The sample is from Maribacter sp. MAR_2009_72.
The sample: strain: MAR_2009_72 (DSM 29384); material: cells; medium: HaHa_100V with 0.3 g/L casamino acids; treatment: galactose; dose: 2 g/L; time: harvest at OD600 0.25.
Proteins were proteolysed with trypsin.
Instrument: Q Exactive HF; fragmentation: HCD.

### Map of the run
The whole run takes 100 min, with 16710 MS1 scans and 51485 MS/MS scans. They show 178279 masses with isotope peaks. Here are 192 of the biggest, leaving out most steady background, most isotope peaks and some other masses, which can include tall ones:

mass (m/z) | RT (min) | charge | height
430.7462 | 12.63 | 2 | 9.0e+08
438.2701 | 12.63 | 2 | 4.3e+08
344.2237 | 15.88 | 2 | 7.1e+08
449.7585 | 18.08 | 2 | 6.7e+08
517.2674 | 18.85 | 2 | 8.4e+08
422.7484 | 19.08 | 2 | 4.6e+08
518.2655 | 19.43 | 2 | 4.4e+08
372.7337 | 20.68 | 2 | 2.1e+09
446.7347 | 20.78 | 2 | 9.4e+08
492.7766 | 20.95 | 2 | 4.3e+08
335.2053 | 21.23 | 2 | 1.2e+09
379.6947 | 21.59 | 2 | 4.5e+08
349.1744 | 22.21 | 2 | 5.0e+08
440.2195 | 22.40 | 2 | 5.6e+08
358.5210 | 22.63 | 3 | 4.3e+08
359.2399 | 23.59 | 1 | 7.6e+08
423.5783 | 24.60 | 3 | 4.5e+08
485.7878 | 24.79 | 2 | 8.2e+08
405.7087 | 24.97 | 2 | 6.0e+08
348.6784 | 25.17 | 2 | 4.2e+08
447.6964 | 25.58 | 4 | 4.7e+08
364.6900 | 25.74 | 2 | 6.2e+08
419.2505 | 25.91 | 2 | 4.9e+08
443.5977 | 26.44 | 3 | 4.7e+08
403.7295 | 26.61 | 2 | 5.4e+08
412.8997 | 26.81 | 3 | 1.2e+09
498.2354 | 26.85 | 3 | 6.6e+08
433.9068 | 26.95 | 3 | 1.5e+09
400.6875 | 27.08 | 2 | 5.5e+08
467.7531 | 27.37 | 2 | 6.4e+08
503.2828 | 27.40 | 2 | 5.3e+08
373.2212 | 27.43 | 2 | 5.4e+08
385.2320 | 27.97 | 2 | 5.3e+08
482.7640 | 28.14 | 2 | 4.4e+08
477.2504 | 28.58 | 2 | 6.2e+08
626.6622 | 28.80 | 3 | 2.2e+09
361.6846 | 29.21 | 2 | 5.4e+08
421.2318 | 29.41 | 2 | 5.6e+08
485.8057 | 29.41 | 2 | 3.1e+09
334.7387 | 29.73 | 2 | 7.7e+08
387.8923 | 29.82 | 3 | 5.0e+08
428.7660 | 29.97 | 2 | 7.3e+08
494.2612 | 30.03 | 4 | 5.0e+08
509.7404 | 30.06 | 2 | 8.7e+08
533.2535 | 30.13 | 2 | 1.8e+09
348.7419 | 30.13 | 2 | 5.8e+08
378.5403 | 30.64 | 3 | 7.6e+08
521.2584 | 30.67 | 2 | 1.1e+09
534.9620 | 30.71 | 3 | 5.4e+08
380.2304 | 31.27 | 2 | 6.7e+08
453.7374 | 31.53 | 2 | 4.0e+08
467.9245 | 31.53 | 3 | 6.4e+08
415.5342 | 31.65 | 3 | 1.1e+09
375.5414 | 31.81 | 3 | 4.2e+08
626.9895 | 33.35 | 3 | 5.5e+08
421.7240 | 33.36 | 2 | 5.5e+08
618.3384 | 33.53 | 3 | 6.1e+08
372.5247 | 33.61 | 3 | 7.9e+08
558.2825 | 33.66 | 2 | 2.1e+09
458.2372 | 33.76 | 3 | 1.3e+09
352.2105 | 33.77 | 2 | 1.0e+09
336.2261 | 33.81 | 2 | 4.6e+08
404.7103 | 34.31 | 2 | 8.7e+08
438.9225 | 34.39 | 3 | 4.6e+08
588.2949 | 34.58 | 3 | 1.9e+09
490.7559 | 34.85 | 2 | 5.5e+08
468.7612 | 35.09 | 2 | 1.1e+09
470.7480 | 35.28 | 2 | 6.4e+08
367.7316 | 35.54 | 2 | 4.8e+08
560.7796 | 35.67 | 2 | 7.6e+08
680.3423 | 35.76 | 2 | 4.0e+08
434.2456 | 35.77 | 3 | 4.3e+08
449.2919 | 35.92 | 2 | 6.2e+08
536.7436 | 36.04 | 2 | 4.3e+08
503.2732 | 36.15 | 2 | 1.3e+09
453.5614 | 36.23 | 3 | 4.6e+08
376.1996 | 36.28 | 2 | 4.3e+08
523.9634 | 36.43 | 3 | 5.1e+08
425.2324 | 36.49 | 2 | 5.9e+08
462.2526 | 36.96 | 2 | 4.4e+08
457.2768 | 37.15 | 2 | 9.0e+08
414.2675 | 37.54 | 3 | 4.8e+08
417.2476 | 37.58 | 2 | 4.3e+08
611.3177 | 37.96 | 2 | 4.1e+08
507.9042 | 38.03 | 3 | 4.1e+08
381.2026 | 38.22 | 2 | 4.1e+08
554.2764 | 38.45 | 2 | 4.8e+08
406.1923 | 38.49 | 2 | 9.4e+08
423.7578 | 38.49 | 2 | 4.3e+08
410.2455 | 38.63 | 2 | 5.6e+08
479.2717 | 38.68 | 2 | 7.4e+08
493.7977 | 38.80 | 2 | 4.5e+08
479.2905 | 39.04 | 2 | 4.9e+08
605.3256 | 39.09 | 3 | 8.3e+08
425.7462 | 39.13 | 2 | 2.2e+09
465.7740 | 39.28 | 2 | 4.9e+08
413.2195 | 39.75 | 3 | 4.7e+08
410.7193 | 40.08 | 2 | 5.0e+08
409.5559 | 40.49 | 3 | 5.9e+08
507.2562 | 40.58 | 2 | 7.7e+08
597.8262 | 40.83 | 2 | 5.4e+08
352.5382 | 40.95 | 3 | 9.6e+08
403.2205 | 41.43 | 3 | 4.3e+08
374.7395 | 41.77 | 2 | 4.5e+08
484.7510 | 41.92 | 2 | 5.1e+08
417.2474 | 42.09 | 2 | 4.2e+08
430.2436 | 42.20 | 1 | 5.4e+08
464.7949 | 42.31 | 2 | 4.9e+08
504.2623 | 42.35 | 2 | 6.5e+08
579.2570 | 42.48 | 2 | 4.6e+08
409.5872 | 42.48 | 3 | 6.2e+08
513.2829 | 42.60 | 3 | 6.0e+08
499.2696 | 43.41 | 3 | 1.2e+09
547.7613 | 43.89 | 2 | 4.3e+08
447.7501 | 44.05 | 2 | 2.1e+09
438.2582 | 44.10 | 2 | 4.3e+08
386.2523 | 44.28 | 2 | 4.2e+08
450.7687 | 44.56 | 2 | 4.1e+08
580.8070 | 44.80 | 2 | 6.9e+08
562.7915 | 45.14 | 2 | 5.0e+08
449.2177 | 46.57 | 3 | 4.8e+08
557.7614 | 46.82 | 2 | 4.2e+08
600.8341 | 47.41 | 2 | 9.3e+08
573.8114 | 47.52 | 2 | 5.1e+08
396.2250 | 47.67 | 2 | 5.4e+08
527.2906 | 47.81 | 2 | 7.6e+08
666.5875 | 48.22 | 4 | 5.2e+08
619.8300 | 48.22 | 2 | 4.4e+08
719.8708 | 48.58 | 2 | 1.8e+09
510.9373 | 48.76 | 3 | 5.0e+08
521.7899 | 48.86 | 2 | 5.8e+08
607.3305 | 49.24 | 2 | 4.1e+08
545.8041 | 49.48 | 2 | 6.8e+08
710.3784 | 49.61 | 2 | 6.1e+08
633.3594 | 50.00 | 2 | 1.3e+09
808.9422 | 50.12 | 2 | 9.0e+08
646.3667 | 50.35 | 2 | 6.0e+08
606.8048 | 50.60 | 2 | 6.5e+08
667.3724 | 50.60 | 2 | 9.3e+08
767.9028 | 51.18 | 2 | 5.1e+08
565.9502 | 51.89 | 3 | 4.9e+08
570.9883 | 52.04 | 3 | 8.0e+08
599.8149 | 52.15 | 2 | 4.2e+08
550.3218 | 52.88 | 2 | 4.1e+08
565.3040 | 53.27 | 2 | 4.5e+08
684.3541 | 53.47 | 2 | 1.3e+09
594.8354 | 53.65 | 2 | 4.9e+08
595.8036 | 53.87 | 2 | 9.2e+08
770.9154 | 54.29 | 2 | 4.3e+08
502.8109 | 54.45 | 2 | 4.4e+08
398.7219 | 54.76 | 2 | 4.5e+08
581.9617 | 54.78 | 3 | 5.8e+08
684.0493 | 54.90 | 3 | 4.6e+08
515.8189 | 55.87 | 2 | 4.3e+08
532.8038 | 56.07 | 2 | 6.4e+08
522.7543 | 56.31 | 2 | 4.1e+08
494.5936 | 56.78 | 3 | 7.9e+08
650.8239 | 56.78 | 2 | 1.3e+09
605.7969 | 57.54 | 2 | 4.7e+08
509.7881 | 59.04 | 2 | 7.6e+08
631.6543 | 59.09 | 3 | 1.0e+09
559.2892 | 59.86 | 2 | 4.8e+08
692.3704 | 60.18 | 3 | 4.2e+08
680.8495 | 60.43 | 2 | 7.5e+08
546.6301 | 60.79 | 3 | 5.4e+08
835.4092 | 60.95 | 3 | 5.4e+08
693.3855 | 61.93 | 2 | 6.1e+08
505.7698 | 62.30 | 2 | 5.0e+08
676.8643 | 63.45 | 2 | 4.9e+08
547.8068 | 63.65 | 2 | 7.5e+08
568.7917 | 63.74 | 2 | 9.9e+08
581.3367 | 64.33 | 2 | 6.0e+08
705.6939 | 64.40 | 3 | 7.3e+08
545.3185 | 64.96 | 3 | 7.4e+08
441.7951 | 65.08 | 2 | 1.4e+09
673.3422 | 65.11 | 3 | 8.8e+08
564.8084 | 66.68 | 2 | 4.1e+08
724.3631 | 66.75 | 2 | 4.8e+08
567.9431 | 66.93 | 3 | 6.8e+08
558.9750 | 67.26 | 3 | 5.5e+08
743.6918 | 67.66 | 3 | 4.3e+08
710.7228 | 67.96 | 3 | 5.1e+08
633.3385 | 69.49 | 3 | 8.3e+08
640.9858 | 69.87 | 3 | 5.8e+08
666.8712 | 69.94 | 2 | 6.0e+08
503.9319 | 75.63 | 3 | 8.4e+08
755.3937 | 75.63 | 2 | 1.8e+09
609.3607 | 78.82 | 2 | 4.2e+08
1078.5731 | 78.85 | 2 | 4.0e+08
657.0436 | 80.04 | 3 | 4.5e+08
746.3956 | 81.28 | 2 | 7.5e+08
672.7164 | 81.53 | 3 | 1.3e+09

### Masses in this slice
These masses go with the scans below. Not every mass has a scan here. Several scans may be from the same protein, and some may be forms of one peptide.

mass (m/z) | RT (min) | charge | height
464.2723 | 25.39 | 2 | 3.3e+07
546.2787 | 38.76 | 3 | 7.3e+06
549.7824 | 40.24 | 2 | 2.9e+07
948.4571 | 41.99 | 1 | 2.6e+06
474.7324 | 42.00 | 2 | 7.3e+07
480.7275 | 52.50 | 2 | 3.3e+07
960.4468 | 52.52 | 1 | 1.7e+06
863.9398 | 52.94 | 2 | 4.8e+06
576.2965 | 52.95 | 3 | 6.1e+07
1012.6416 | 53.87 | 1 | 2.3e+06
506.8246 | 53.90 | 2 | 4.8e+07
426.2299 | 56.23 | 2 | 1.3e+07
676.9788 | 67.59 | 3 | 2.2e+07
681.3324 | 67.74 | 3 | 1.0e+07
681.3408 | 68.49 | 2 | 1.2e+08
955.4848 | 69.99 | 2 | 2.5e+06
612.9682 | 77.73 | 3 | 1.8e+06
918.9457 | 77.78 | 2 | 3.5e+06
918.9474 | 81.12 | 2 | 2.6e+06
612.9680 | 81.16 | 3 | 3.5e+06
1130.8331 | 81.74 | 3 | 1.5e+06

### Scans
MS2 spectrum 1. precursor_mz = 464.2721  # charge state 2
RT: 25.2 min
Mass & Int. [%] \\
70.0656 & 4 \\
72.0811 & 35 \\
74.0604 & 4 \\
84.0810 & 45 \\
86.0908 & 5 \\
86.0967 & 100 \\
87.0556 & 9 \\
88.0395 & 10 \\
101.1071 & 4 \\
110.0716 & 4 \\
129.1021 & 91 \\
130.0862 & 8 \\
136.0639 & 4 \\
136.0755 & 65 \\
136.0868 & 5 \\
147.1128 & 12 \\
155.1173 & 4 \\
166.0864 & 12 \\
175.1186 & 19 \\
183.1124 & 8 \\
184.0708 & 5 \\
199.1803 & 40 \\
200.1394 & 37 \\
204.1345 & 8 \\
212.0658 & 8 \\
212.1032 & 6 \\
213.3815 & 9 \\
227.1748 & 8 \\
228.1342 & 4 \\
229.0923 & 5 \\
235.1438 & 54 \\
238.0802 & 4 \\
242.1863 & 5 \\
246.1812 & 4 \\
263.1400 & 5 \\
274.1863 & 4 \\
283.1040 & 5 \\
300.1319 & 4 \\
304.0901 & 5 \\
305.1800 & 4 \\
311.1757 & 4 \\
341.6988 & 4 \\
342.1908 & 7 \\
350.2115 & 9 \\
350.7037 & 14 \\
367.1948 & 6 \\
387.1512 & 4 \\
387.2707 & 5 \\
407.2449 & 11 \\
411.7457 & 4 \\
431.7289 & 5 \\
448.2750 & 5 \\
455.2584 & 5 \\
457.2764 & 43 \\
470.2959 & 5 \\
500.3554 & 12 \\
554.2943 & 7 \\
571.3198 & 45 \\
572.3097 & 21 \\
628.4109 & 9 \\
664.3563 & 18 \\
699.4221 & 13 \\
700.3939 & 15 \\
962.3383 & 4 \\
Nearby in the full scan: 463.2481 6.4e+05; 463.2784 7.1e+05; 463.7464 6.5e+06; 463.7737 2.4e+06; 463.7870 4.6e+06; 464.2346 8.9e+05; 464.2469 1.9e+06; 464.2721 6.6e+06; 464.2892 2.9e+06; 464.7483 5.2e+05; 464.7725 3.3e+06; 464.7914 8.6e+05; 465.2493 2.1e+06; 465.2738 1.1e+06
Top candidate: NNAQLIVR, probability 90%
Protein: a variant or close relative of Membrane protease subunit, stomatin/prohibitin family, contains C-terminal Zn-ribbon domain (SAMN05192545_3616, A0ABY0UYL0, Maribacter dokdonensis)
Peak assignments:
- 72.0811: immonium V
- 86.0967: immonium L/I
- 87.0556: a1
- 175.1186: y1
- 212.0658: b2-NH3
- 229.0923: b2
- 274.1863: y2
- 283.1040: b3-NH3
- 300.1319: b3
- 387.2707: y3
- 407.2449: y7^2+
- 500.3554: y4
- 628.4109: y5

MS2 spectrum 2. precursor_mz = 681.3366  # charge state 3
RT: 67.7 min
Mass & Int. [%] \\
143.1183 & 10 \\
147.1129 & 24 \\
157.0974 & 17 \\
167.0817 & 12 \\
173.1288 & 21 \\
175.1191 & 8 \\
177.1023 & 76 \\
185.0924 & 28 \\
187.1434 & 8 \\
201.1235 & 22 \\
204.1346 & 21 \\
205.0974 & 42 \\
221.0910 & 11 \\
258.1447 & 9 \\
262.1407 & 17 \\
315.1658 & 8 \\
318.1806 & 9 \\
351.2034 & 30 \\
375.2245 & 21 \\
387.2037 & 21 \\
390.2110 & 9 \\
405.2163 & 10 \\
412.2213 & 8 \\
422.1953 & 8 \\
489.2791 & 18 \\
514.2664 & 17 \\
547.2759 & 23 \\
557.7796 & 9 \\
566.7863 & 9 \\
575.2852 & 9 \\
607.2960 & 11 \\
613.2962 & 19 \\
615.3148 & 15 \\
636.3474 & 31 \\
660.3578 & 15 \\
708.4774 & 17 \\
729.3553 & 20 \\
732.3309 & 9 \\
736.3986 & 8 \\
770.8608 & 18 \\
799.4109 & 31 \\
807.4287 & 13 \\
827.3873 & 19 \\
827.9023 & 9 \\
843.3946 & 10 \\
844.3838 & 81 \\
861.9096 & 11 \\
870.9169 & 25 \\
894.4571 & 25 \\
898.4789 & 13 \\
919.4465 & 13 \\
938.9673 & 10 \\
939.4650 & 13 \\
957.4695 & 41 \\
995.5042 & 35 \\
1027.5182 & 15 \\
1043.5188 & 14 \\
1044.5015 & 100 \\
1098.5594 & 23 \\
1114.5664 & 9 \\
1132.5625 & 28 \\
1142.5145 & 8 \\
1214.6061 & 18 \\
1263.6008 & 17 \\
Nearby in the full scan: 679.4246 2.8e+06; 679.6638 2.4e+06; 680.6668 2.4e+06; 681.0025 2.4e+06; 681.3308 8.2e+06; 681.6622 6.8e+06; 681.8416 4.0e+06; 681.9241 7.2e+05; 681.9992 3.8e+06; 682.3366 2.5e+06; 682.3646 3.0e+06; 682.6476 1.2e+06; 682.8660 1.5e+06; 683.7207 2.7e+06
Top candidate: YGFDSPFKAEVYFVNTR with an M+2 precursor, probability 99%
Protein: Membrane protease subunit, stomatin/prohibitin family, contains C-terminal Zn-ribbon domain (SAMN05192545_3616, A0ABY0UYL0, Maribacter dokdonensis)
Peak assignments:
- 175.1191: y1
- 221.0910: b2
- 390.2110: y3
- 489.2791: y4
- 514.2664: y8^2+
- 636.3474: y5
- 799.4109: y6
- 898.4789: y7
- 938.9673: y16^2+
- 939.4650: y16^2+ isotope
- 1027.5182: y8
- 1098.5594: y9
- 1142.5145: b10

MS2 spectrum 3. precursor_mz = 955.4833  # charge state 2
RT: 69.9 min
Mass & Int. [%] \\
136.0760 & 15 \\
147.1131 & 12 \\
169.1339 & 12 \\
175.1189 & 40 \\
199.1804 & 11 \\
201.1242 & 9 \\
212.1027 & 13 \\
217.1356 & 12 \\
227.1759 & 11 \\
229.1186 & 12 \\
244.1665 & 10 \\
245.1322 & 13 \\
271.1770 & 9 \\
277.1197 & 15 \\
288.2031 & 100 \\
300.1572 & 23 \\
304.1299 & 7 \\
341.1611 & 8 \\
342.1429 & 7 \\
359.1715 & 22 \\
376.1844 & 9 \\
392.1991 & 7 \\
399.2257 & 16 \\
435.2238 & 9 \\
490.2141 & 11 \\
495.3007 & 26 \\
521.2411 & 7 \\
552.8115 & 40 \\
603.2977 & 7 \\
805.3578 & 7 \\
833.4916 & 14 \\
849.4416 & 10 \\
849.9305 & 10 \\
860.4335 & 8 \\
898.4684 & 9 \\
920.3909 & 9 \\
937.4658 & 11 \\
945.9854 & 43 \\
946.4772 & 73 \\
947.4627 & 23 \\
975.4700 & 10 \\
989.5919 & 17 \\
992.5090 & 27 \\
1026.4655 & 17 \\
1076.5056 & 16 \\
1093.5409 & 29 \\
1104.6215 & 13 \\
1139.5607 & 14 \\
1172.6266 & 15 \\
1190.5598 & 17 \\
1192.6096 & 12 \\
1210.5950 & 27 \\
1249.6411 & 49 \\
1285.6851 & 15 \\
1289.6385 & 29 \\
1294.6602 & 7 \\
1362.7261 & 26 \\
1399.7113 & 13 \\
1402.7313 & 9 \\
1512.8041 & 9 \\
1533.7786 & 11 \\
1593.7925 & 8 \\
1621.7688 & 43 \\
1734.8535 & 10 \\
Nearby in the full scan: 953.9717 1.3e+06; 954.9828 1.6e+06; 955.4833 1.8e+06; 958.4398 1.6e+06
Top candidate: NPFMLSDDRFGLVEIR with an M+1 precursor, probability 99%
Protein: Membrane protease subunit, stomatin/prohibitin family, contains C-terminal Zn-ribbon domain (SAMN05192545_3616, A0ABY0UYL0, Maribacter dokdonensis)
Peak assignments:
- 175.1189: y1
- 201.1242: int(LS)
- 212.1027: b2
- 217.1356: int(ML-CO)
- 229.1186: int(VE)
- 245.1322: int(ML)
- 271.1770: y2-NH3
- 288.2031: y2
- 341.1611: b3-H2O
- 342.1429: b3-NH3
- 359.1715: b3
- 392.1991: int(FML)
- 399.2257: int(GLVE)
- 490.2141: b4
- 495.3007: y8^2+
- 552.8115: y9^2+
- 603.2977: b5
- 805.3578: b7
- 833.4916: y7
- 849.4416: y14^2+
- 920.3909: b8
- 945.9854: prec-H2O^2+
- 946.4772: prec-NH3^2+
- 989.5919: y8
- 1104.6215: y9
- 1289.6385: y11-NH3
- 1402.7313: y12-NH3
- 1533.7786: y13-NH3
- 1621.7688: b14
- 1734.8535: b15

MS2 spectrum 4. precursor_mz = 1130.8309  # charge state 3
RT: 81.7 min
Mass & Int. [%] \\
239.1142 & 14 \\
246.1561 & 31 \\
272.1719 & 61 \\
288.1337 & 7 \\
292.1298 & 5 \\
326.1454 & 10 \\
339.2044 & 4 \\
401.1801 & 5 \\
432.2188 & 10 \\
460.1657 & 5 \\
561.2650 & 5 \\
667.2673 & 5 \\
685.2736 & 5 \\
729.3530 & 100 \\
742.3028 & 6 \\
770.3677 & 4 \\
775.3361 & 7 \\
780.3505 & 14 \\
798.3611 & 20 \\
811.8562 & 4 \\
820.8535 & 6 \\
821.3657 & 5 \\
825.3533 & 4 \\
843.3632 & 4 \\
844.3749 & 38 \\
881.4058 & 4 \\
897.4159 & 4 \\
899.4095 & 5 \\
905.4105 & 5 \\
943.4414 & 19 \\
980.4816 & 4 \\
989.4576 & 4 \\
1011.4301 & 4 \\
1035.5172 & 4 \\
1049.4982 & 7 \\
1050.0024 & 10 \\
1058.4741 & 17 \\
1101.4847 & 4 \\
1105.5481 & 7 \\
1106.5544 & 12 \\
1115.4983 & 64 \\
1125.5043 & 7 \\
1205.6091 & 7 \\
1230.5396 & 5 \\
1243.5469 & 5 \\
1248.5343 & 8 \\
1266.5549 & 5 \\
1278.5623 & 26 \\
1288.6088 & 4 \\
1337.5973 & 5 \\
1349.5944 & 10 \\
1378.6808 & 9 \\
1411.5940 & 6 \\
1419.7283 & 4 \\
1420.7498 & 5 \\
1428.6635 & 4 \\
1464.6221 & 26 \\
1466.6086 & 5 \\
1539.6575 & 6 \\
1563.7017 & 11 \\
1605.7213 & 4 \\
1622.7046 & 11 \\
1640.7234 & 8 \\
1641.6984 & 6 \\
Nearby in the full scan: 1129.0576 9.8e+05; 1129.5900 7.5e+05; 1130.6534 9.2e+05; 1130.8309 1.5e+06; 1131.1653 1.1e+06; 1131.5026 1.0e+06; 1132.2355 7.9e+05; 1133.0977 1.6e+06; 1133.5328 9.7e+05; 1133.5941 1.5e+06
Top candidate: ADGTDGPAITSDFYQTWVDAYGDVDPAEADAR with an M+1 precursor, probability 99%
Peak assignments:
- 246.1561: y2
- 288.1337: int(TW)
- 292.1298: int(YQ)
- 339.2044: int(GPAI)
- 401.1801: int(WVD)
- 432.2188: y4
- 460.1657: b5
- 561.2650: y5
- 667.2673: b8-H2O
- 685.2736: b8
- 729.3530: y7
- 770.3677: a9
- 780.3505: b9-H2O
- 798.3611: b9
- 844.3749: y8
- 881.4058: b10-H2O
- 899.4095: b10
- 943.4414: y9
- 1058.4741: y10
- 1101.4847: b12
- 1115.4983: y11
- 1230.5396: b13-H2O
- 1248.5343: b13
- 1278.5623: y12
- 1349.5944: y13
- 1411.5940: b14
- 1464.6221: y14
- 1539.6575: b15
- 1563.7017: y15
- 1622.7046: b16-H2O
- 1640.7234: b16

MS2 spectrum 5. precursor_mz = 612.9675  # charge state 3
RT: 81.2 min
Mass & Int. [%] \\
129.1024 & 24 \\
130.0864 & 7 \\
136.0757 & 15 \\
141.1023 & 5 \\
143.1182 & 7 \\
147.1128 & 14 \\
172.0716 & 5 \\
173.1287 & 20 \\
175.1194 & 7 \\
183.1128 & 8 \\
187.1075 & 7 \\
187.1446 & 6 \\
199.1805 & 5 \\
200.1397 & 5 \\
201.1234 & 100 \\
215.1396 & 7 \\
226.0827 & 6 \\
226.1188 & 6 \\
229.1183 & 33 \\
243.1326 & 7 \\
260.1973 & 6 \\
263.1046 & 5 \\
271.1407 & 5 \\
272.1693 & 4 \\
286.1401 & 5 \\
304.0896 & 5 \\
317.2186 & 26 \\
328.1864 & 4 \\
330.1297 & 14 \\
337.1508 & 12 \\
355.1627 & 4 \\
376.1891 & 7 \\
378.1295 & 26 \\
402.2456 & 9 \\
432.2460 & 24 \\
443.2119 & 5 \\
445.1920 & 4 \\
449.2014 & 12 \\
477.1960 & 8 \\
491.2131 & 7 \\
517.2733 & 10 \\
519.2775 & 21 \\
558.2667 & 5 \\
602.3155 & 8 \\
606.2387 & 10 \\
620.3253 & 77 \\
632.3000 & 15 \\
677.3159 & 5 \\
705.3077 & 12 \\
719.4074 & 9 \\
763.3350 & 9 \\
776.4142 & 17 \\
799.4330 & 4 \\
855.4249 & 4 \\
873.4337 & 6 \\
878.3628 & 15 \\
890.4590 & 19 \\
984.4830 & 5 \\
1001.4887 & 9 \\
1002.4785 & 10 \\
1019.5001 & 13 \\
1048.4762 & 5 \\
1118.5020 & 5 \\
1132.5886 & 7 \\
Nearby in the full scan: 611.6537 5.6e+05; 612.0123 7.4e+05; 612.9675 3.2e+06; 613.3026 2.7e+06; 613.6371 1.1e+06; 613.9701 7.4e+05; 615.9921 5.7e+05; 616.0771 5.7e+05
Top candidate: DLFDDVIENGVTSN[Deamidated]GLK, probability 99%
Peak assignments:
- 129.1024: y1-H2O
- 130.0864: y1-NH3
- 147.1128: y1
- 172.0716: int(NG)
- 201.1234: a2
- 215.1396: int(IE-CO)
- 229.1183: b2
- 243.1326: int(IE)
- 260.1973: y2
- 263.1046: int(FD)
- 271.1407: int(NGV)
- 286.1401: int(N[Deamidated]GL)
- 317.2186: y3
- 328.1864: int(DVI)
- 330.1297: int(DDV)
- 376.1891: b3
- 378.1295: int(FDD)
- 432.2460: y4
- 443.2119: int(DDVI)
- 477.1960: int(FDDV)
- 491.2131: b4
- 519.2775: y5
- 602.3155: y6-H2O
- 606.2387: b5
- 620.3253: y6
- 677.3159: a6
- 705.3077: b6
- 776.4142: y8
- 873.4337: y9-NH3
- 890.4590: y9
- 1001.4887: y10-H2O
- 1002.4785: y10-NH3
- 1019.5001: y10
- 1118.5020: b10
- 1132.5886: y11

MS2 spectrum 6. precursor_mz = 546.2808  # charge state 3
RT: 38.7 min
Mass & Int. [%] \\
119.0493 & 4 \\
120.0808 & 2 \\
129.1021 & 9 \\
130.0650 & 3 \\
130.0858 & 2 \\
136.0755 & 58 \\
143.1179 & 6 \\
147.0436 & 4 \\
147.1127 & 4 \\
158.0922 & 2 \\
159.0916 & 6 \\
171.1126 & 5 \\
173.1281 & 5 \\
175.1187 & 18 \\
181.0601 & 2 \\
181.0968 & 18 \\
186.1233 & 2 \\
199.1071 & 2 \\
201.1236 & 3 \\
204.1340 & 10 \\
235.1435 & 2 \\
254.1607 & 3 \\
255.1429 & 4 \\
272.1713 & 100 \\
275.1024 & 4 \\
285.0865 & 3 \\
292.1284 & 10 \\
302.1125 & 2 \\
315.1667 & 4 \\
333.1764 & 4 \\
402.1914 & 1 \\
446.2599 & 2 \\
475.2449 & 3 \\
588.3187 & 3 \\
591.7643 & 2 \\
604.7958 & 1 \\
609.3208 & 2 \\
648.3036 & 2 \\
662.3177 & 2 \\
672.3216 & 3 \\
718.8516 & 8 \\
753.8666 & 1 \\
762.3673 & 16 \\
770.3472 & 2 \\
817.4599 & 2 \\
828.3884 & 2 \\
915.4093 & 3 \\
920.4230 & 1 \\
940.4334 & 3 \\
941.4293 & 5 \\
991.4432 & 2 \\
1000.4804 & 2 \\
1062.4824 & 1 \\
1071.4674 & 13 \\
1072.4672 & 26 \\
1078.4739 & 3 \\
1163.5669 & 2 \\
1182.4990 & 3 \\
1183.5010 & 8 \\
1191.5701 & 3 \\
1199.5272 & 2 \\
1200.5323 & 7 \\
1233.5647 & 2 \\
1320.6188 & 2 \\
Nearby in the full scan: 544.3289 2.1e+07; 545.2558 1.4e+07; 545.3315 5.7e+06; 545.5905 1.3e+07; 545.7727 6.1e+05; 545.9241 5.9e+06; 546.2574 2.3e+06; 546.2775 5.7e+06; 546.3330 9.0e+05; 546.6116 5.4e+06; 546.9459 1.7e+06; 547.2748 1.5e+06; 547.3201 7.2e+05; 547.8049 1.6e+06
Top candidate: ISLDRENAEYIEGK, probability 90%
Protein: Phosphonoacetate hydrolase (SAMN05192545_2920, A0ABY0UTP5, Maribacter dokdonensis)
Peak assignments:
- 129.1021: y1-H2O
- 130.0858: y1-NH3
- 136.0755: immonium Y
- 147.1127: y1
- 173.1281: a2
- 186.1233: y2-H2O
- 201.1236: b2
- 204.1340: y2
- 315.1667: y3-H2O
- 333.1764: y3
- 446.2599: y4
- 604.7958: y10^2+
- 609.3208: y5
- 662.3177: y11^2+
- 718.8516: y12^2+
- 753.8666: y13-NH3^2+
- 762.3673: y13^2+
- 1163.5669: a10
- 1191.5701: b10

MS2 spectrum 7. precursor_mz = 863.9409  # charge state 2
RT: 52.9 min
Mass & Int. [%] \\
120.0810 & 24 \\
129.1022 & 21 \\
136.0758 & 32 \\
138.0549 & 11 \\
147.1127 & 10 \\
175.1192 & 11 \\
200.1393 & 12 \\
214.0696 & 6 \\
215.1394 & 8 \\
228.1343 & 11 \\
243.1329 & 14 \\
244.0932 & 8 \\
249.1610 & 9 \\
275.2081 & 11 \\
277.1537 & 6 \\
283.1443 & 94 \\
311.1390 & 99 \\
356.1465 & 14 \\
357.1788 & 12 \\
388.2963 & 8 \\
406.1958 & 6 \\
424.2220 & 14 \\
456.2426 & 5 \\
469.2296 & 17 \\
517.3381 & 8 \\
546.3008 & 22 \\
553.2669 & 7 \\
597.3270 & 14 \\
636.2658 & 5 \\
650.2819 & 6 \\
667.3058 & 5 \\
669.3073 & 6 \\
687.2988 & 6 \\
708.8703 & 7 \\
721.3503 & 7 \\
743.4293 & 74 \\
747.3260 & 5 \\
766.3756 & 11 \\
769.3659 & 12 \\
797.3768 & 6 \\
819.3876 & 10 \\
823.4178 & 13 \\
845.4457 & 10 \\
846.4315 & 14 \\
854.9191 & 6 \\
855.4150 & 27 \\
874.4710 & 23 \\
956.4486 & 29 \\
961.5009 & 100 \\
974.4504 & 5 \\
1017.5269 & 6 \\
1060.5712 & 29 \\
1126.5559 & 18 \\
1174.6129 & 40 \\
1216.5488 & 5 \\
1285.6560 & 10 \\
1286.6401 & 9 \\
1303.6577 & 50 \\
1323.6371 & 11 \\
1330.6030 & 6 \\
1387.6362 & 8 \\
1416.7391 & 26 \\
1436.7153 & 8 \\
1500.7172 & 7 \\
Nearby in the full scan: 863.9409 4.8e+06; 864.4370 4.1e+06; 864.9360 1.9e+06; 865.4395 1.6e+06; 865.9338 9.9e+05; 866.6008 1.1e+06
Top candidate: FYIENVSMPEELKK, probability 99%
Protein: Membrane protease subunit, stomatin/prohibitin family, contains C-terminal Zn-ribbon domain (SAMN05192545_3616, A0ABY0UYL0, Maribacter dokdonensis)
Peak assignments:
- 120.0810: immonium F
- 129.1022: y1-H2O
- 136.0758: immonium Y
- 147.1127: y1
- 215.1394: int(IE-CO)
- 243.1329: int(IE)
- 244.0932: int(EN)
- 249.1610: int(YI-CO)
- 275.2081: y2
- 277.1537: int(YI)
- 283.1443: a2
- 311.1390: b2
- 356.1465: int(PEE)
- 357.1788: int(IEN)
- 406.1958: int(YIE)
- 424.2220: b3
- 456.2426: int(IENV)
- 469.2296: int(PEEL)
- 517.3381: y4
- 553.2669: b4
- 597.3270: int(PEELK)
- 650.2819: b5-NH3
- 667.3058: b5
- 708.8703: y12^2+
- 743.4293: y6
- 766.3756: b6
- 874.4710: y7
- 961.5009: y8
- 1060.5712: y9
- 1174.6129: y10
- 1285.6560: y11-H2O
- 1286.6401: y11-NH3
- 1303.6577: y11
- 1416.7391: y12

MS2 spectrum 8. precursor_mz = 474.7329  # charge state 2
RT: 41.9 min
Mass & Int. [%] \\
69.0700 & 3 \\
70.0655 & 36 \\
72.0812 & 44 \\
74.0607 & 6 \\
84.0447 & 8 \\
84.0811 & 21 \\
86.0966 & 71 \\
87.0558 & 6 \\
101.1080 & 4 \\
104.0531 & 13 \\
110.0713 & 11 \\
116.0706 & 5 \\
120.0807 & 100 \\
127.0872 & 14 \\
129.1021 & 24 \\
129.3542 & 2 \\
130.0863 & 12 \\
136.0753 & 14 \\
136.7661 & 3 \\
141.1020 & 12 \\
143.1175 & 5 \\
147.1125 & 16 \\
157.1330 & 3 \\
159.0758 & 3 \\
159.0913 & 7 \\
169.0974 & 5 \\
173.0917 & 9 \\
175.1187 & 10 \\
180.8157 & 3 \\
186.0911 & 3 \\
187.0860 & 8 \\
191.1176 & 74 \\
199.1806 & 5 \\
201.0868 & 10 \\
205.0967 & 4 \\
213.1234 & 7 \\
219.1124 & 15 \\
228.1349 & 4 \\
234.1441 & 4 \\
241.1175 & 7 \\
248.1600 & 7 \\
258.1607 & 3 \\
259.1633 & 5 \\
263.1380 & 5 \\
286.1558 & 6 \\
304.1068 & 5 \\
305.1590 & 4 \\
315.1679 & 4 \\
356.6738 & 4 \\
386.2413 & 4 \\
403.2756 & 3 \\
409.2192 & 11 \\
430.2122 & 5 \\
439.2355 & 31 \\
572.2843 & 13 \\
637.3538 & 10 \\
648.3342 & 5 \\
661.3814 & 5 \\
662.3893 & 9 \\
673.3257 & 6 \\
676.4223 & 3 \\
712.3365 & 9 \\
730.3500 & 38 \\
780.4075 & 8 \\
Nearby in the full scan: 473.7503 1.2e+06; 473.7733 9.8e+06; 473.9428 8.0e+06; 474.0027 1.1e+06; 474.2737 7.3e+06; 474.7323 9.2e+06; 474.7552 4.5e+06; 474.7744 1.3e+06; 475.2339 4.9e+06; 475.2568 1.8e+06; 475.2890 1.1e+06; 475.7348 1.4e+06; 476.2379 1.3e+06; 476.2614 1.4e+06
Top candidate: AFGTYSFR, probability 99%
Protein: a variant or close relative of Membrane protease subunit, stomatin/prohibitin family, contains C-terminal Zn-ribbon domain (SAMN05192545_3616, A0ABY0UYL0, Maribacter dokdonensis)
Peak assignments:
- 74.0607: immonium T
- 120.0807: immonium F
- 136.0753: immonium Y
- 175.1187: y1
- 191.1176: a2
- 219.1124: b2
- 305.1590: y2-NH3
- 356.6738: y6-H2O^2+
- 409.2192: y3
- 430.2122: y7-H2O^2+
- 572.2843: y4
- 673.3257: y5
- 712.3365: y6-H2O
- 730.3500: y6

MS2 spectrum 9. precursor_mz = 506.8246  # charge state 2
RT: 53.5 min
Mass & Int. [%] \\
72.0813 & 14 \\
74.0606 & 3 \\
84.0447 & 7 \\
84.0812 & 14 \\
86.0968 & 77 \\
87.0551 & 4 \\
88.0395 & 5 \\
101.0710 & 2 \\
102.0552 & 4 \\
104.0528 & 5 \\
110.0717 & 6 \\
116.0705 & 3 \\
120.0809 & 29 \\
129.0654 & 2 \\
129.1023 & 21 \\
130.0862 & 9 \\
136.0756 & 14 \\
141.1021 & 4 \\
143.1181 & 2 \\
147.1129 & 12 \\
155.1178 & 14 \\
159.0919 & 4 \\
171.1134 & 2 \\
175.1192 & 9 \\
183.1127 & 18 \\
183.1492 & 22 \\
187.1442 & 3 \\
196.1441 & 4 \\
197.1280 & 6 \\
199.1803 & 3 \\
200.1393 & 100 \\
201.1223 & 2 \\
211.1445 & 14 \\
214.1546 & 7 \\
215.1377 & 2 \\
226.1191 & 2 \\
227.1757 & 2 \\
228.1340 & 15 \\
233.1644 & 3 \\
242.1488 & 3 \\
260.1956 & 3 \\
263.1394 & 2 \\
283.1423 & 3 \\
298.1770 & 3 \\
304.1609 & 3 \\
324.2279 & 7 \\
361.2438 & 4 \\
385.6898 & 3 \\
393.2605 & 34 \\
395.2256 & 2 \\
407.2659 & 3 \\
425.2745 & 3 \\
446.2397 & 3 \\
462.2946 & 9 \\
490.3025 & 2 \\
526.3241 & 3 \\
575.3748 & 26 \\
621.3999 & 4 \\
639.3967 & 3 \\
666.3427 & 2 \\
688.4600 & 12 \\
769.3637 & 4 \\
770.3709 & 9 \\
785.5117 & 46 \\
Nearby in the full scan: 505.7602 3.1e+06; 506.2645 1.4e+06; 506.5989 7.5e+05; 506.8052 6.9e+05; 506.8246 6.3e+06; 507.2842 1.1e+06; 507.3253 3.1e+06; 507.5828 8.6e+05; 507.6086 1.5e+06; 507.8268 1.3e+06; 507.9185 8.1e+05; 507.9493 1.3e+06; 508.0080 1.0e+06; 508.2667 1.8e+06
Top candidate: NLPILTTLK, probability 99%
Protein: Membrane protease subunit, stomatin/prohibitin family, contains C-terminal Zn-ribbon domain (SAMN05192545_3616, A0ABY0UYL0, Maribacter dokdonensis)
Peak assignments:
- 74.0606: immonium T
- 84.0812: immonium K-NH3
- 86.0968: immonium L/I
- 87.0551: a1
- 129.1023: y1-H2O
- 130.0862: y1-NH3
- 147.1129: y1
- 183.1492: int(LP-CO)
- 187.1442: int(LT-CO)
- 197.1280: int(LT-H2O)
- 199.1803: int(IL-CO)
- 200.1393: a2
- 211.1445: int(LP)
- 215.1377: int(LT)
- 227.1757: int(IL)
- 228.1340: b2
- 260.1956: y2
- 324.2279: int(LPI)
- 361.2438: y3
- 393.2605: y7^2+
- 425.2745: int(PILT)
- 462.2946: y4
- 526.3241: int(PILTT)
- 575.3748: y5
- 688.4600: y6
- 785.5117: y7

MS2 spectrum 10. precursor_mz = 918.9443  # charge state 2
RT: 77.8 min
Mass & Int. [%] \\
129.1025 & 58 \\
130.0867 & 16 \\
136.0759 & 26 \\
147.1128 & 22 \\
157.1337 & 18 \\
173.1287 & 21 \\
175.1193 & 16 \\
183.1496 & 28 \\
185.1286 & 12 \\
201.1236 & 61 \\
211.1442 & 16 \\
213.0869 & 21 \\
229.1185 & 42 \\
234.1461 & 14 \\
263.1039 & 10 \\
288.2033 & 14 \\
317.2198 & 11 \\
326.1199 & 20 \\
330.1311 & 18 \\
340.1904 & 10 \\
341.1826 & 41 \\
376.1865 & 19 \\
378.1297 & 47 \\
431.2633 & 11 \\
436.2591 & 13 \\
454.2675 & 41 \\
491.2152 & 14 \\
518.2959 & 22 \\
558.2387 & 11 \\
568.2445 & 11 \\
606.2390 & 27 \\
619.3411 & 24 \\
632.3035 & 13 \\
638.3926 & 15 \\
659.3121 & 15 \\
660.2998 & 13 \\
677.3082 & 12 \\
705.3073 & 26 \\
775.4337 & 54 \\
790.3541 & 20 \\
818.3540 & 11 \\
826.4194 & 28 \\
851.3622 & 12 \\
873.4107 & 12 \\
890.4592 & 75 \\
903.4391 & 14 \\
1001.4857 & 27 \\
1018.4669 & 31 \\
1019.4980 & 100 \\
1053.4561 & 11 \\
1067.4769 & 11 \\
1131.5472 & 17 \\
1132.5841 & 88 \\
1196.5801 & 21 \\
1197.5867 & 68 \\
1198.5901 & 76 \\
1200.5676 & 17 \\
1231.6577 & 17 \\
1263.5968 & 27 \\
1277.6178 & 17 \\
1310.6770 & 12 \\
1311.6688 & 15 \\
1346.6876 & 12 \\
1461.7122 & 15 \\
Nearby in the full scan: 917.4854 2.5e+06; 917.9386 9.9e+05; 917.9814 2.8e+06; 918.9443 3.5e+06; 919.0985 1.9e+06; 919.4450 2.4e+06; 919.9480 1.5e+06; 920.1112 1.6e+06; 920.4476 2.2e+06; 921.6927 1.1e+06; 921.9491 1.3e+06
The same neutral mass as scan 5, at another charge, but 3 min earlier. A modification may sit on another residue here, which would move the fragments between the two sites. Shared peaks include that scan's b4, b5, b6, y1, y3, y9, y10 and y11.
Top candidate: DLFDDVIEN[Deamidated]GVTSNGLK, probability 99%
Peak assignments:
- 129.1025: y1-H2O
- 130.0867: y1-NH3
- 147.1128: y1
- 201.1236: a2
- 229.1185: b2
- 263.1039: int(FD)
- 317.2198: y3
- 330.1311: int(DDV)
- 376.1865: b3
- 378.1297: int(FDD)
- 431.2633: y4
- 491.2152: b4
- 518.2959: y5
- 606.2390: b5
- 619.3411: y6
- 705.3073: b6
- 775.4337: y8
- 890.4592: y9
- 1001.4857: y10-H2O
- 1019.4980: y10
- 1132.5841: y11
- 1231.6577: y12
- 1346.6876: y13
- 1461.7122: y14

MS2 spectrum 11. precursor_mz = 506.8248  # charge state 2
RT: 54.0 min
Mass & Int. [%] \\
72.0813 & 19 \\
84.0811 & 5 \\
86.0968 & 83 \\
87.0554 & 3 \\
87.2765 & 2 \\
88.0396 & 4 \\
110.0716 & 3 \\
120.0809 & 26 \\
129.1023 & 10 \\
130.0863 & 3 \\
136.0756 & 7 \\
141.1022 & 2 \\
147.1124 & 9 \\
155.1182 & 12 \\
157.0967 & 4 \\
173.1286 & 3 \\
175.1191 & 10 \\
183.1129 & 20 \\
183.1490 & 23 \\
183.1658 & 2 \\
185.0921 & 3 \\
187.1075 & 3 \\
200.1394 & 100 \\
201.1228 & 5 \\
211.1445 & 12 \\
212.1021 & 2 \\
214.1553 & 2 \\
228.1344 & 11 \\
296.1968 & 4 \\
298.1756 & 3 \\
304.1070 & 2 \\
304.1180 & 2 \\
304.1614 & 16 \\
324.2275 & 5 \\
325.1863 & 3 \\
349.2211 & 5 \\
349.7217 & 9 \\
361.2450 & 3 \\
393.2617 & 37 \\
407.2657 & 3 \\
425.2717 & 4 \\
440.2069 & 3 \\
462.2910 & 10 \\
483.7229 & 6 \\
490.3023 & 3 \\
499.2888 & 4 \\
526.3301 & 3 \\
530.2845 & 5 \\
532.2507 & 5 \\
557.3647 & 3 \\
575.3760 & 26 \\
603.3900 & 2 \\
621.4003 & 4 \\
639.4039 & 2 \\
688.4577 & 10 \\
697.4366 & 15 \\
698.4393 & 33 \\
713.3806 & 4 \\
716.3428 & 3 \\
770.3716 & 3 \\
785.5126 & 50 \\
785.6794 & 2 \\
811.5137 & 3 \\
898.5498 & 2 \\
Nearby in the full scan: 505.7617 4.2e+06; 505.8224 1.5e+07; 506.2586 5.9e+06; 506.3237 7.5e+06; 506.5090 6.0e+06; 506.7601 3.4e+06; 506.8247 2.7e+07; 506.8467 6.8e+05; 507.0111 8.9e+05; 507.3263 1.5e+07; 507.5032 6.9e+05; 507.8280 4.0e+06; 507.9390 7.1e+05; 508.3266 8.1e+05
The same precursor as scan 9. The peaks in common include that scan's b2, y1, y3, y4, y5, y6, y7 and y7^2+.
Top candidate: NLPILTTLK, probability 99%
Protein: Membrane protease subunit, stomatin/prohibitin family, contains C-terminal Zn-ribbon domain (SAMN05192545_3616, A0ABY0UYL0, Maribacter dokdonensis)
Peak assignments:
- 84.0811: immonium K-NH3
- 86.0968: immonium L/I
- 87.0554: a1
- 129.1023: y1-H2O
- 130.0863: y1-NH3
- 147.1124: y1
- 183.1490: int(LP-CO)
- 200.1394: a2
- 211.1445: int(LP)
- 228.1344: b2
- 324.2275: int(LPI)
- 325.1863: b3
- 361.2450: y3
- 393.2617: y7^2+
- 462.2910: y4
- 557.3647: y5-H2O
- 575.3760: y5
- 639.4039: int(PILTTL)
- 688.4577: y6
- 785.5126: y7

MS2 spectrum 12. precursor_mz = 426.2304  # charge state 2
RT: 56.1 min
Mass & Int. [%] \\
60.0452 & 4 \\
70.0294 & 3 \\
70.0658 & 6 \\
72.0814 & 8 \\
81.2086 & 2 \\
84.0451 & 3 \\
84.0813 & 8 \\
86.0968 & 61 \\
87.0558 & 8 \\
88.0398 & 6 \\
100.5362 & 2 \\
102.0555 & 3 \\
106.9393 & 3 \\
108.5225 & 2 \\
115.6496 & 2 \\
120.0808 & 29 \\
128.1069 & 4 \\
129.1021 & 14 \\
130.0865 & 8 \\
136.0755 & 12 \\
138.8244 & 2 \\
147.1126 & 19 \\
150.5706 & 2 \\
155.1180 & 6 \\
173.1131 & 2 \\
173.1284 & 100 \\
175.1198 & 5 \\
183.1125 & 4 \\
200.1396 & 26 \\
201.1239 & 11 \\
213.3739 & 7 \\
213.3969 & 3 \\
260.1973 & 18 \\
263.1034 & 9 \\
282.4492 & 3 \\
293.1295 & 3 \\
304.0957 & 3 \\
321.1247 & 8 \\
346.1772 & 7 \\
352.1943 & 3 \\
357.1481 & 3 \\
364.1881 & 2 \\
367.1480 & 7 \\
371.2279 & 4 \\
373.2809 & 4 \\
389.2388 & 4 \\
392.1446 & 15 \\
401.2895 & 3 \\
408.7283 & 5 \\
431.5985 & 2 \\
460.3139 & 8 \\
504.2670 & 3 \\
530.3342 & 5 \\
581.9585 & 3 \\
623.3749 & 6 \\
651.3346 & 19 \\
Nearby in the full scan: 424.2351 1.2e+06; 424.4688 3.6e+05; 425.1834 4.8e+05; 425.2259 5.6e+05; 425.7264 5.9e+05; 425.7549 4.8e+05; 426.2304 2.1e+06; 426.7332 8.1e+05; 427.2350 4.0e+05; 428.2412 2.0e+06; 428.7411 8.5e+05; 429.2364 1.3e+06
Top candidate: SIFDEIK, probability 90%
Protein: Membrane protease subunit, stomatin/prohibitin family, contains C-terminal Zn-ribbon domain (SAMN05192545_3616, A0ABY0UYL0, Maribacter dokdonensis)
Peak assignments:
- 60.0452: a1
- 84.0451: immonium E-H2O
- 84.0813: immonium K-NH3
- 86.0968: immonium L/I
- 88.0398: immonium D
- 102.0555: immonium E
- 120.0808: immonium F
- 129.1021: y1-H2O
- 130.0865: y1-NH3
- 147.1126: y1
- 173.1284: a2
- 183.1125: b2-H2O
- 201.1239: b2
- 260.1973: y2
- 263.1034: int(FD)
- 371.2279: y3-H2O
- 389.2388: y3
- 392.1446: int(FDE)
- 504.2670: y4
- 651.3346: y5

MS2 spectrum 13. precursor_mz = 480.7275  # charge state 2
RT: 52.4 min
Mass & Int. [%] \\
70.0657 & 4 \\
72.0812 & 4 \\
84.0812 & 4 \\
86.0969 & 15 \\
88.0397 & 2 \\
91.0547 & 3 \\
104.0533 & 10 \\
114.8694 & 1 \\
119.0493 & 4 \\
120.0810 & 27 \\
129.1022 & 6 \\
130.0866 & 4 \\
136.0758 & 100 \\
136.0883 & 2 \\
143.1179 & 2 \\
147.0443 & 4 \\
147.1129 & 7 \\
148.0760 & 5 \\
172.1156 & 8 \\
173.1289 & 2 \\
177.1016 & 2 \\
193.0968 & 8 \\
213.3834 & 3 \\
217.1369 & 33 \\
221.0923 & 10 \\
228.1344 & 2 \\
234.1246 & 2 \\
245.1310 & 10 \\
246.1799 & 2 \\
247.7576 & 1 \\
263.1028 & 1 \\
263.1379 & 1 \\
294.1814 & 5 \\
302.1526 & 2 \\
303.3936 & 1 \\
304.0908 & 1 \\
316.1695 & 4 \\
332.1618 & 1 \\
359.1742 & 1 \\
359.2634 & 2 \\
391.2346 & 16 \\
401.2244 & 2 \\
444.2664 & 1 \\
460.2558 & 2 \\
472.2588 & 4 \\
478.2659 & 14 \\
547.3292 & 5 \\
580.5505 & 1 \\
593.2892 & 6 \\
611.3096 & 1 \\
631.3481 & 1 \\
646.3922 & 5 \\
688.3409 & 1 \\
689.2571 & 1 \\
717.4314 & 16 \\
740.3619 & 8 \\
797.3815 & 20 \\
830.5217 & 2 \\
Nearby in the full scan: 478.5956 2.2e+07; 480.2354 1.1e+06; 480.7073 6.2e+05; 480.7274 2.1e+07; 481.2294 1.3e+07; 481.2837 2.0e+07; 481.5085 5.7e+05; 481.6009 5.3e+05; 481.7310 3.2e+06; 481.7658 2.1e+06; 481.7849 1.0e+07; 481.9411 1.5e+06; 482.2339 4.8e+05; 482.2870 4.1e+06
Top candidate: YGFDSPFK, probability 99%
Protein: Membrane protease subunit, stomatin/prohibitin family, contains C-terminal Zn-ribbon domain (SAMN05192545_3616, A0ABY0UYL0, Maribacter dokdonensis)
Peak assignments:
- 70.0657: immonium P
- 84.0812: immonium K-NH3
- 88.0397: immonium D
- 120.0810: immonium F
- 129.1022: y1-H2O
- 130.0866: y1-NH3
- 136.0758: immonium Y
- 147.1129: y1
- 193.0968: a2
- 221.0923: b2
- 263.1028: int(FD)
- 294.1814: y2
- 332.1618: int(SPF)
- 391.2346: y3
- 460.2558: y4-H2O
- 478.2659: y4
- 593.2892: y5
- 740.3619: y6
- 797.3815: y7
Probably mixed in: MLAVGMLVK (2+), giving b2 245.1310, y2 246.1799, b3 316.1695, y3 359.2634, b5 472.2588, y5 547.3292, y6 646.3922, y7 717.4314, y8 830.5217

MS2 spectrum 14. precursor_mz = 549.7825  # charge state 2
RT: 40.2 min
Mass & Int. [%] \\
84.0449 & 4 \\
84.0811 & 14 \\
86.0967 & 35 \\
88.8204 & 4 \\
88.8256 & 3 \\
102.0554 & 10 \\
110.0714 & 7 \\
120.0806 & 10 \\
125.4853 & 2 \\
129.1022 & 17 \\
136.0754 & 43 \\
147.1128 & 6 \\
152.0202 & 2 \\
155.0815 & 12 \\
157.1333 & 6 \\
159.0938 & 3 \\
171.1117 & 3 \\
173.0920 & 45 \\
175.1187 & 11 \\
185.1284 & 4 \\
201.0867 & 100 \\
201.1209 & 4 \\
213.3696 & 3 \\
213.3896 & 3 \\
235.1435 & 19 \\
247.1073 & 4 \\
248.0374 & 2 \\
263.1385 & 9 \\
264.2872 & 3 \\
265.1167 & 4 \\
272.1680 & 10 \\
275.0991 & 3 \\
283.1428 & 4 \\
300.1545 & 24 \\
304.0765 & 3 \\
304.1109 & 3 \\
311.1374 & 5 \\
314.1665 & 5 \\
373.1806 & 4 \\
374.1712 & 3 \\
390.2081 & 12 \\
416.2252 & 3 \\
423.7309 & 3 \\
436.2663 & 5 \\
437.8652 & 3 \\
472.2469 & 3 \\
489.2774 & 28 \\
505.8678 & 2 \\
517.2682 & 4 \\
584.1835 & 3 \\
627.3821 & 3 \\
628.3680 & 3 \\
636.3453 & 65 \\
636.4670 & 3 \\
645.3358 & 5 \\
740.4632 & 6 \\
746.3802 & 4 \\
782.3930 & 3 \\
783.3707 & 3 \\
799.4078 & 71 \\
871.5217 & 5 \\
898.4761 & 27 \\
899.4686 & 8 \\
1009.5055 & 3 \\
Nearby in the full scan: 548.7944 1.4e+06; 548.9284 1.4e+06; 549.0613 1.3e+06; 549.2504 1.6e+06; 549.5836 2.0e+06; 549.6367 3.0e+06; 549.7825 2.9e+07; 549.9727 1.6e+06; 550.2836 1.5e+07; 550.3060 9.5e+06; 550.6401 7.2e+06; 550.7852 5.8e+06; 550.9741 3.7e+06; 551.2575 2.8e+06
Top candidate: AEVYFVNTR, probability 99%
Protein: Membrane protease subunit, stomatin/prohibitin family, contains C-terminal Zn-ribbon domain (SAMN05192545_3616, A0ABY0UYL0, Maribacter dokdonensis)
Peak assignments:
- 84.0449: immonium E-H2O
- 102.0554: immonium E
- 120.0806: immonium F
- 136.0754: immonium Y
- 173.0920: a2
- 175.1187: y1
- 201.0867: b2
- 235.1435: int(VY-CO)
- 263.1385: int(VY)
- 283.1428: int(YF-CO)
- 300.1545: b3
- 311.1374: int(YF)
- 373.1806: y3-NH3
- 390.2081: y3
- 472.2469: y4-NH3
- 489.2774: y4
- 636.3453: y5
- 799.4078: y6
- 898.4761: y7
- 1009.5055: y8-H2O
Probably mixed in: KNLSALLYTQTSPGR (3+), giving y4 416.2252, y5 517.2682, b6 627.3821, b7 740.4632, y7 746.3802

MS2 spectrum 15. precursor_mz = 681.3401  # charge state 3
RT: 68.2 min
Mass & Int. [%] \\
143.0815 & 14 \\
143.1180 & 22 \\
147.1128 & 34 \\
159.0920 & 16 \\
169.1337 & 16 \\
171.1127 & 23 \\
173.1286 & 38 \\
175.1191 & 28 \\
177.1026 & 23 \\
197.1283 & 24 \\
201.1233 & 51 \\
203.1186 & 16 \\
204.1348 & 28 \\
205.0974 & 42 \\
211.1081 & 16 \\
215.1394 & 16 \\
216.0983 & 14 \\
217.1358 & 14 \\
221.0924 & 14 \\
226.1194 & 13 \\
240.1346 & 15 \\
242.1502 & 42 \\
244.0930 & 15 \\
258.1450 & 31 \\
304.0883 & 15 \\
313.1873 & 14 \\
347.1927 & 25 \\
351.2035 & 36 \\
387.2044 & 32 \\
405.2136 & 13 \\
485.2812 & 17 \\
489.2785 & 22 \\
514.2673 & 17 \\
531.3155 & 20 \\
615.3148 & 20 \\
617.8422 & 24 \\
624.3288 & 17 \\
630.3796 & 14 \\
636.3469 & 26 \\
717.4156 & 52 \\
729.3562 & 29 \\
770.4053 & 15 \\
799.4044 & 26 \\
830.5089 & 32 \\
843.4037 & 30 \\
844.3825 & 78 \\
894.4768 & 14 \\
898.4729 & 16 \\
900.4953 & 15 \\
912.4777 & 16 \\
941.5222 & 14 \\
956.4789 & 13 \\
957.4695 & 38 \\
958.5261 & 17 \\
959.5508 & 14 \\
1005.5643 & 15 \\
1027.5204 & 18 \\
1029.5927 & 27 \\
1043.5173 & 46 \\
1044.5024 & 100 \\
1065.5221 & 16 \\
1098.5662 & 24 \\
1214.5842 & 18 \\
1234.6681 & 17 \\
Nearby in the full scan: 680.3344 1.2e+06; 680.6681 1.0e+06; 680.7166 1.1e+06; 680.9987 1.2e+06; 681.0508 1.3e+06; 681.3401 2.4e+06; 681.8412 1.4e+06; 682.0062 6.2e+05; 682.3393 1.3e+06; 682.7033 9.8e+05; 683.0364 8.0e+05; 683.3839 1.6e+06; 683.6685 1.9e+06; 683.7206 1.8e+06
Top candidate: YGFDSPFKAEVYFVNTR with an M+2 precursor, probability 90%
Protein: Membrane protease subunit, stomatin/prohibitin family, contains C-terminal Zn-ribbon domain (SAMN05192545_3616, A0ABY0UYL0, Maribacter dokdonensis)
Peak assignments:
- 175.1191: y1
- 221.0924: b2
- 489.2785: y4
- 514.2673: y8^2+
- 636.3469: y5
- 770.4053: y13-H2O^2+
- 799.4044: y6
- 898.4729: y7
- 1027.5204: y8
- 1098.5662: y9

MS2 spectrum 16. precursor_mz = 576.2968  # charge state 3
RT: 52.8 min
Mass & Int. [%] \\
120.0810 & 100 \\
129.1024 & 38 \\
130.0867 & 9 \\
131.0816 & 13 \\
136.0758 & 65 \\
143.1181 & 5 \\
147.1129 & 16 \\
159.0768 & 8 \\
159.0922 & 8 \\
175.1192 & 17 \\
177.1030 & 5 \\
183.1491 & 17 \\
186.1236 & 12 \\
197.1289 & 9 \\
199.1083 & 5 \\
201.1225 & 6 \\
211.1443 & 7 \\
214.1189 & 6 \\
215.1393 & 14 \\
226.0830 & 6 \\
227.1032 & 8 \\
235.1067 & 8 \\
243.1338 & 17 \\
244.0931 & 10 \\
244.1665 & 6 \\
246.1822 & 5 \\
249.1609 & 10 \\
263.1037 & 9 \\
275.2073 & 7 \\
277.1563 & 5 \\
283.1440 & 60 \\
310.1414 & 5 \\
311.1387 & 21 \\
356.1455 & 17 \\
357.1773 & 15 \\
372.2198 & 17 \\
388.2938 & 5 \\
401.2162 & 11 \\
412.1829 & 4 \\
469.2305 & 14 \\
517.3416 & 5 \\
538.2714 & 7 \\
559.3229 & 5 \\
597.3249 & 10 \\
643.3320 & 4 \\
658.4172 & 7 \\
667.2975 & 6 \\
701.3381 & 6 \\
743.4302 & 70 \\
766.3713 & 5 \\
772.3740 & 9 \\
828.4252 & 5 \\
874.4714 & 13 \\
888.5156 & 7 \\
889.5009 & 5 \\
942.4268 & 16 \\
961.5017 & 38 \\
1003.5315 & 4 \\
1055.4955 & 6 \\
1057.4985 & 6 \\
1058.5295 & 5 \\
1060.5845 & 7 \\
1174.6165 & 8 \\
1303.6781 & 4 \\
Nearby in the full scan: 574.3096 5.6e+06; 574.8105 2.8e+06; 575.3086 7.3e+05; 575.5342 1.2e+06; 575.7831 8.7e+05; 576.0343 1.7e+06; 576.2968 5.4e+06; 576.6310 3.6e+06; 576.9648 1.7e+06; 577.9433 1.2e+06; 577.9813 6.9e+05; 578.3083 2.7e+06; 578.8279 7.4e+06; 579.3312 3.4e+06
The same neutral mass as scan 7, at another charge and at about the same time. The peaks in common include scan 7's y2, y4, y6, y7, y8, y9, y10 and y11.
Top candidate: FYIENVSMPEELKK, probability 99%
Protein: Membrane protease subunit, stomatin/prohibitin family, contains C-terminal Zn-ribbon domain (SAMN05192545_3616, A0ABY0UYL0, Maribacter dokdonensis)
Peak assignments:
- 120.0810: immonium F
- 129.1024: y1-H2O
- 130.0867: y1-NH3
- 136.0758: immonium Y
- 147.1129: y1
- 186.1236: int(NV-CO)
- 199.1083: int(PE-CO)
- 214.1189: int(NV)
- 215.1393: int(IE-CO)
- 226.0830: int(EN-H2O)
- 227.1032: int(PE)
- 243.1338: int(IE)
- 244.0931: int(EN)
- 249.1609: int(YI-CO)
- 275.2073: y2
- 277.1563: int(YI)
- 283.1440: a2
- 311.1387: b2
- 356.1455: int(PEE)
- 357.1773: int(IEN)
- 372.2198: y6^2+
- 388.2938: y3
- 469.2305: int(PEEL)
- 517.3416: y4
- 597.3249: int(PEELK)
- 643.3320: y11-H2O^2+
- 667.2975: b5
- 743.4302: y6
- 766.3713: b6
- 874.4714: y7
- 961.5017: y8
- 1060.5845: y9
- 1174.6165: y10
- 1303.6781: y11

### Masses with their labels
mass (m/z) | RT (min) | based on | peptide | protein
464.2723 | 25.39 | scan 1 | NNAQLIVR | a variant or close relative of Membrane protease subunit, stomatin/prohibitin family, contains C-terminal Zn-ribbon domain (A0ABY0UYL0)
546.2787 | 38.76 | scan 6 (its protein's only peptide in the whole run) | ISLDRENAEYIEGK | Phosphonoacetate hydrolase (A0ABY0UTP5) (rests on one peptide)
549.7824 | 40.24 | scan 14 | AEVYFVNTR | Membrane protease subunit, stomatin/prohibitin family, contains C-terminal Zn-ribbon domain (A0ABY0UYL0)
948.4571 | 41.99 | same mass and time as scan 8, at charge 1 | AFGTYSFR | a variant or close relative of Membrane protease subunit, stomatin/prohibitin family, contains C-terminal Zn-ribbon domain (A0ABY0UYL0)
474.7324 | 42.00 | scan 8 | AFGTYSFR | a variant or close relative of Membrane protease subunit, stomatin/prohibitin family, contains C-terminal Zn-ribbon domain (A0ABY0UYL0)
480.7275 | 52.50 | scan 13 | YGFDSPFK | Membrane protease subunit, stomatin/prohibitin family, contains C-terminal Zn-ribbon domain (A0ABY0UYL0)
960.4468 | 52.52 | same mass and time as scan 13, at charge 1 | YGFDSPFK | Membrane protease subunit, stomatin/prohibitin family, contains C-terminal Zn-ribbon domain (A0ABY0UYL0)
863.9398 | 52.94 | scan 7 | FYIENVSMPEELKK | Membrane protease subunit, stomatin/prohibitin family, contains C-terminal Zn-ribbon domain (A0ABY0UYL0)
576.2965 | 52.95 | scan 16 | FYIENVSMPEELKK | Membrane protease subunit, stomatin/prohibitin family, contains C-terminal Zn-ribbon domain (A0ABY0UYL0)
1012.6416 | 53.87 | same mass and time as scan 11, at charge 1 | NLPILTTLK | Membrane protease subunit, stomatin/prohibitin family, contains C-terminal Zn-ribbon domain (A0ABY0UYL0)
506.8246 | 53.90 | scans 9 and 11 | NLPILTTLK | Membrane protease subunit, stomatin/prohibitin family, contains C-terminal Zn-ribbon domain (A0ABY0UYL0)
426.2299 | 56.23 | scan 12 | SIFDEIK | Membrane protease subunit, stomatin/prohibitin family, contains C-terminal Zn-ribbon domain (A0ABY0UYL0)
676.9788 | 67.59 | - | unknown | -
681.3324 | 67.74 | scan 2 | YGFDSPFKAEVYFVNTR with an M+2 precursor | Membrane protease subunit, stomatin/prohibitin family, contains C-terminal Zn-ribbon domain (A0ABY0UYL0)
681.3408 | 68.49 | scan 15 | YGFDSPFKAEVYFVNTR with an M+2 precursor | Membrane protease subunit, stomatin/prohibitin family, contains C-terminal Zn-ribbon domain (A0ABY0UYL0)
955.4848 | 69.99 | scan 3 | NPFMLSDDRFGLVEIR with an M+1 precursor | Membrane protease subunit, stomatin/prohibitin family, contains C-terminal Zn-ribbon domain (A0ABY0UYL0)
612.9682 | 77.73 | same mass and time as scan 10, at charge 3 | DLFDDVIEN[Deamidated]GVTSNGLK | -
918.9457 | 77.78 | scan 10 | DLFDDVIEN[Deamidated]GVTSNGLK | -
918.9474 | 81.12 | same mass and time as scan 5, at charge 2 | DLFDDVIENGVTSN[Deamidated]GLK | -
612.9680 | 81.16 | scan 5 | DLFDDVIENGVTSN[Deamidated]GLK | -
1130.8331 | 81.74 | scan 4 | ADGTDGPAITSDFYQTWVDAYGDVDPAEADAR with an M+1 precursor | -

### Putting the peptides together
- Scans 1, 2, 3, 7, 8, 9, 11, 12, 13, 14, 15 and 16: 9 peptides of Membrane protease subunit, stomatin/prohibitin family, contains C-terminal Zn-ribbon domain (SAMN05192545_3616, A0ABY0UYL0, Maribacter dokdonensis) or of its close relatives.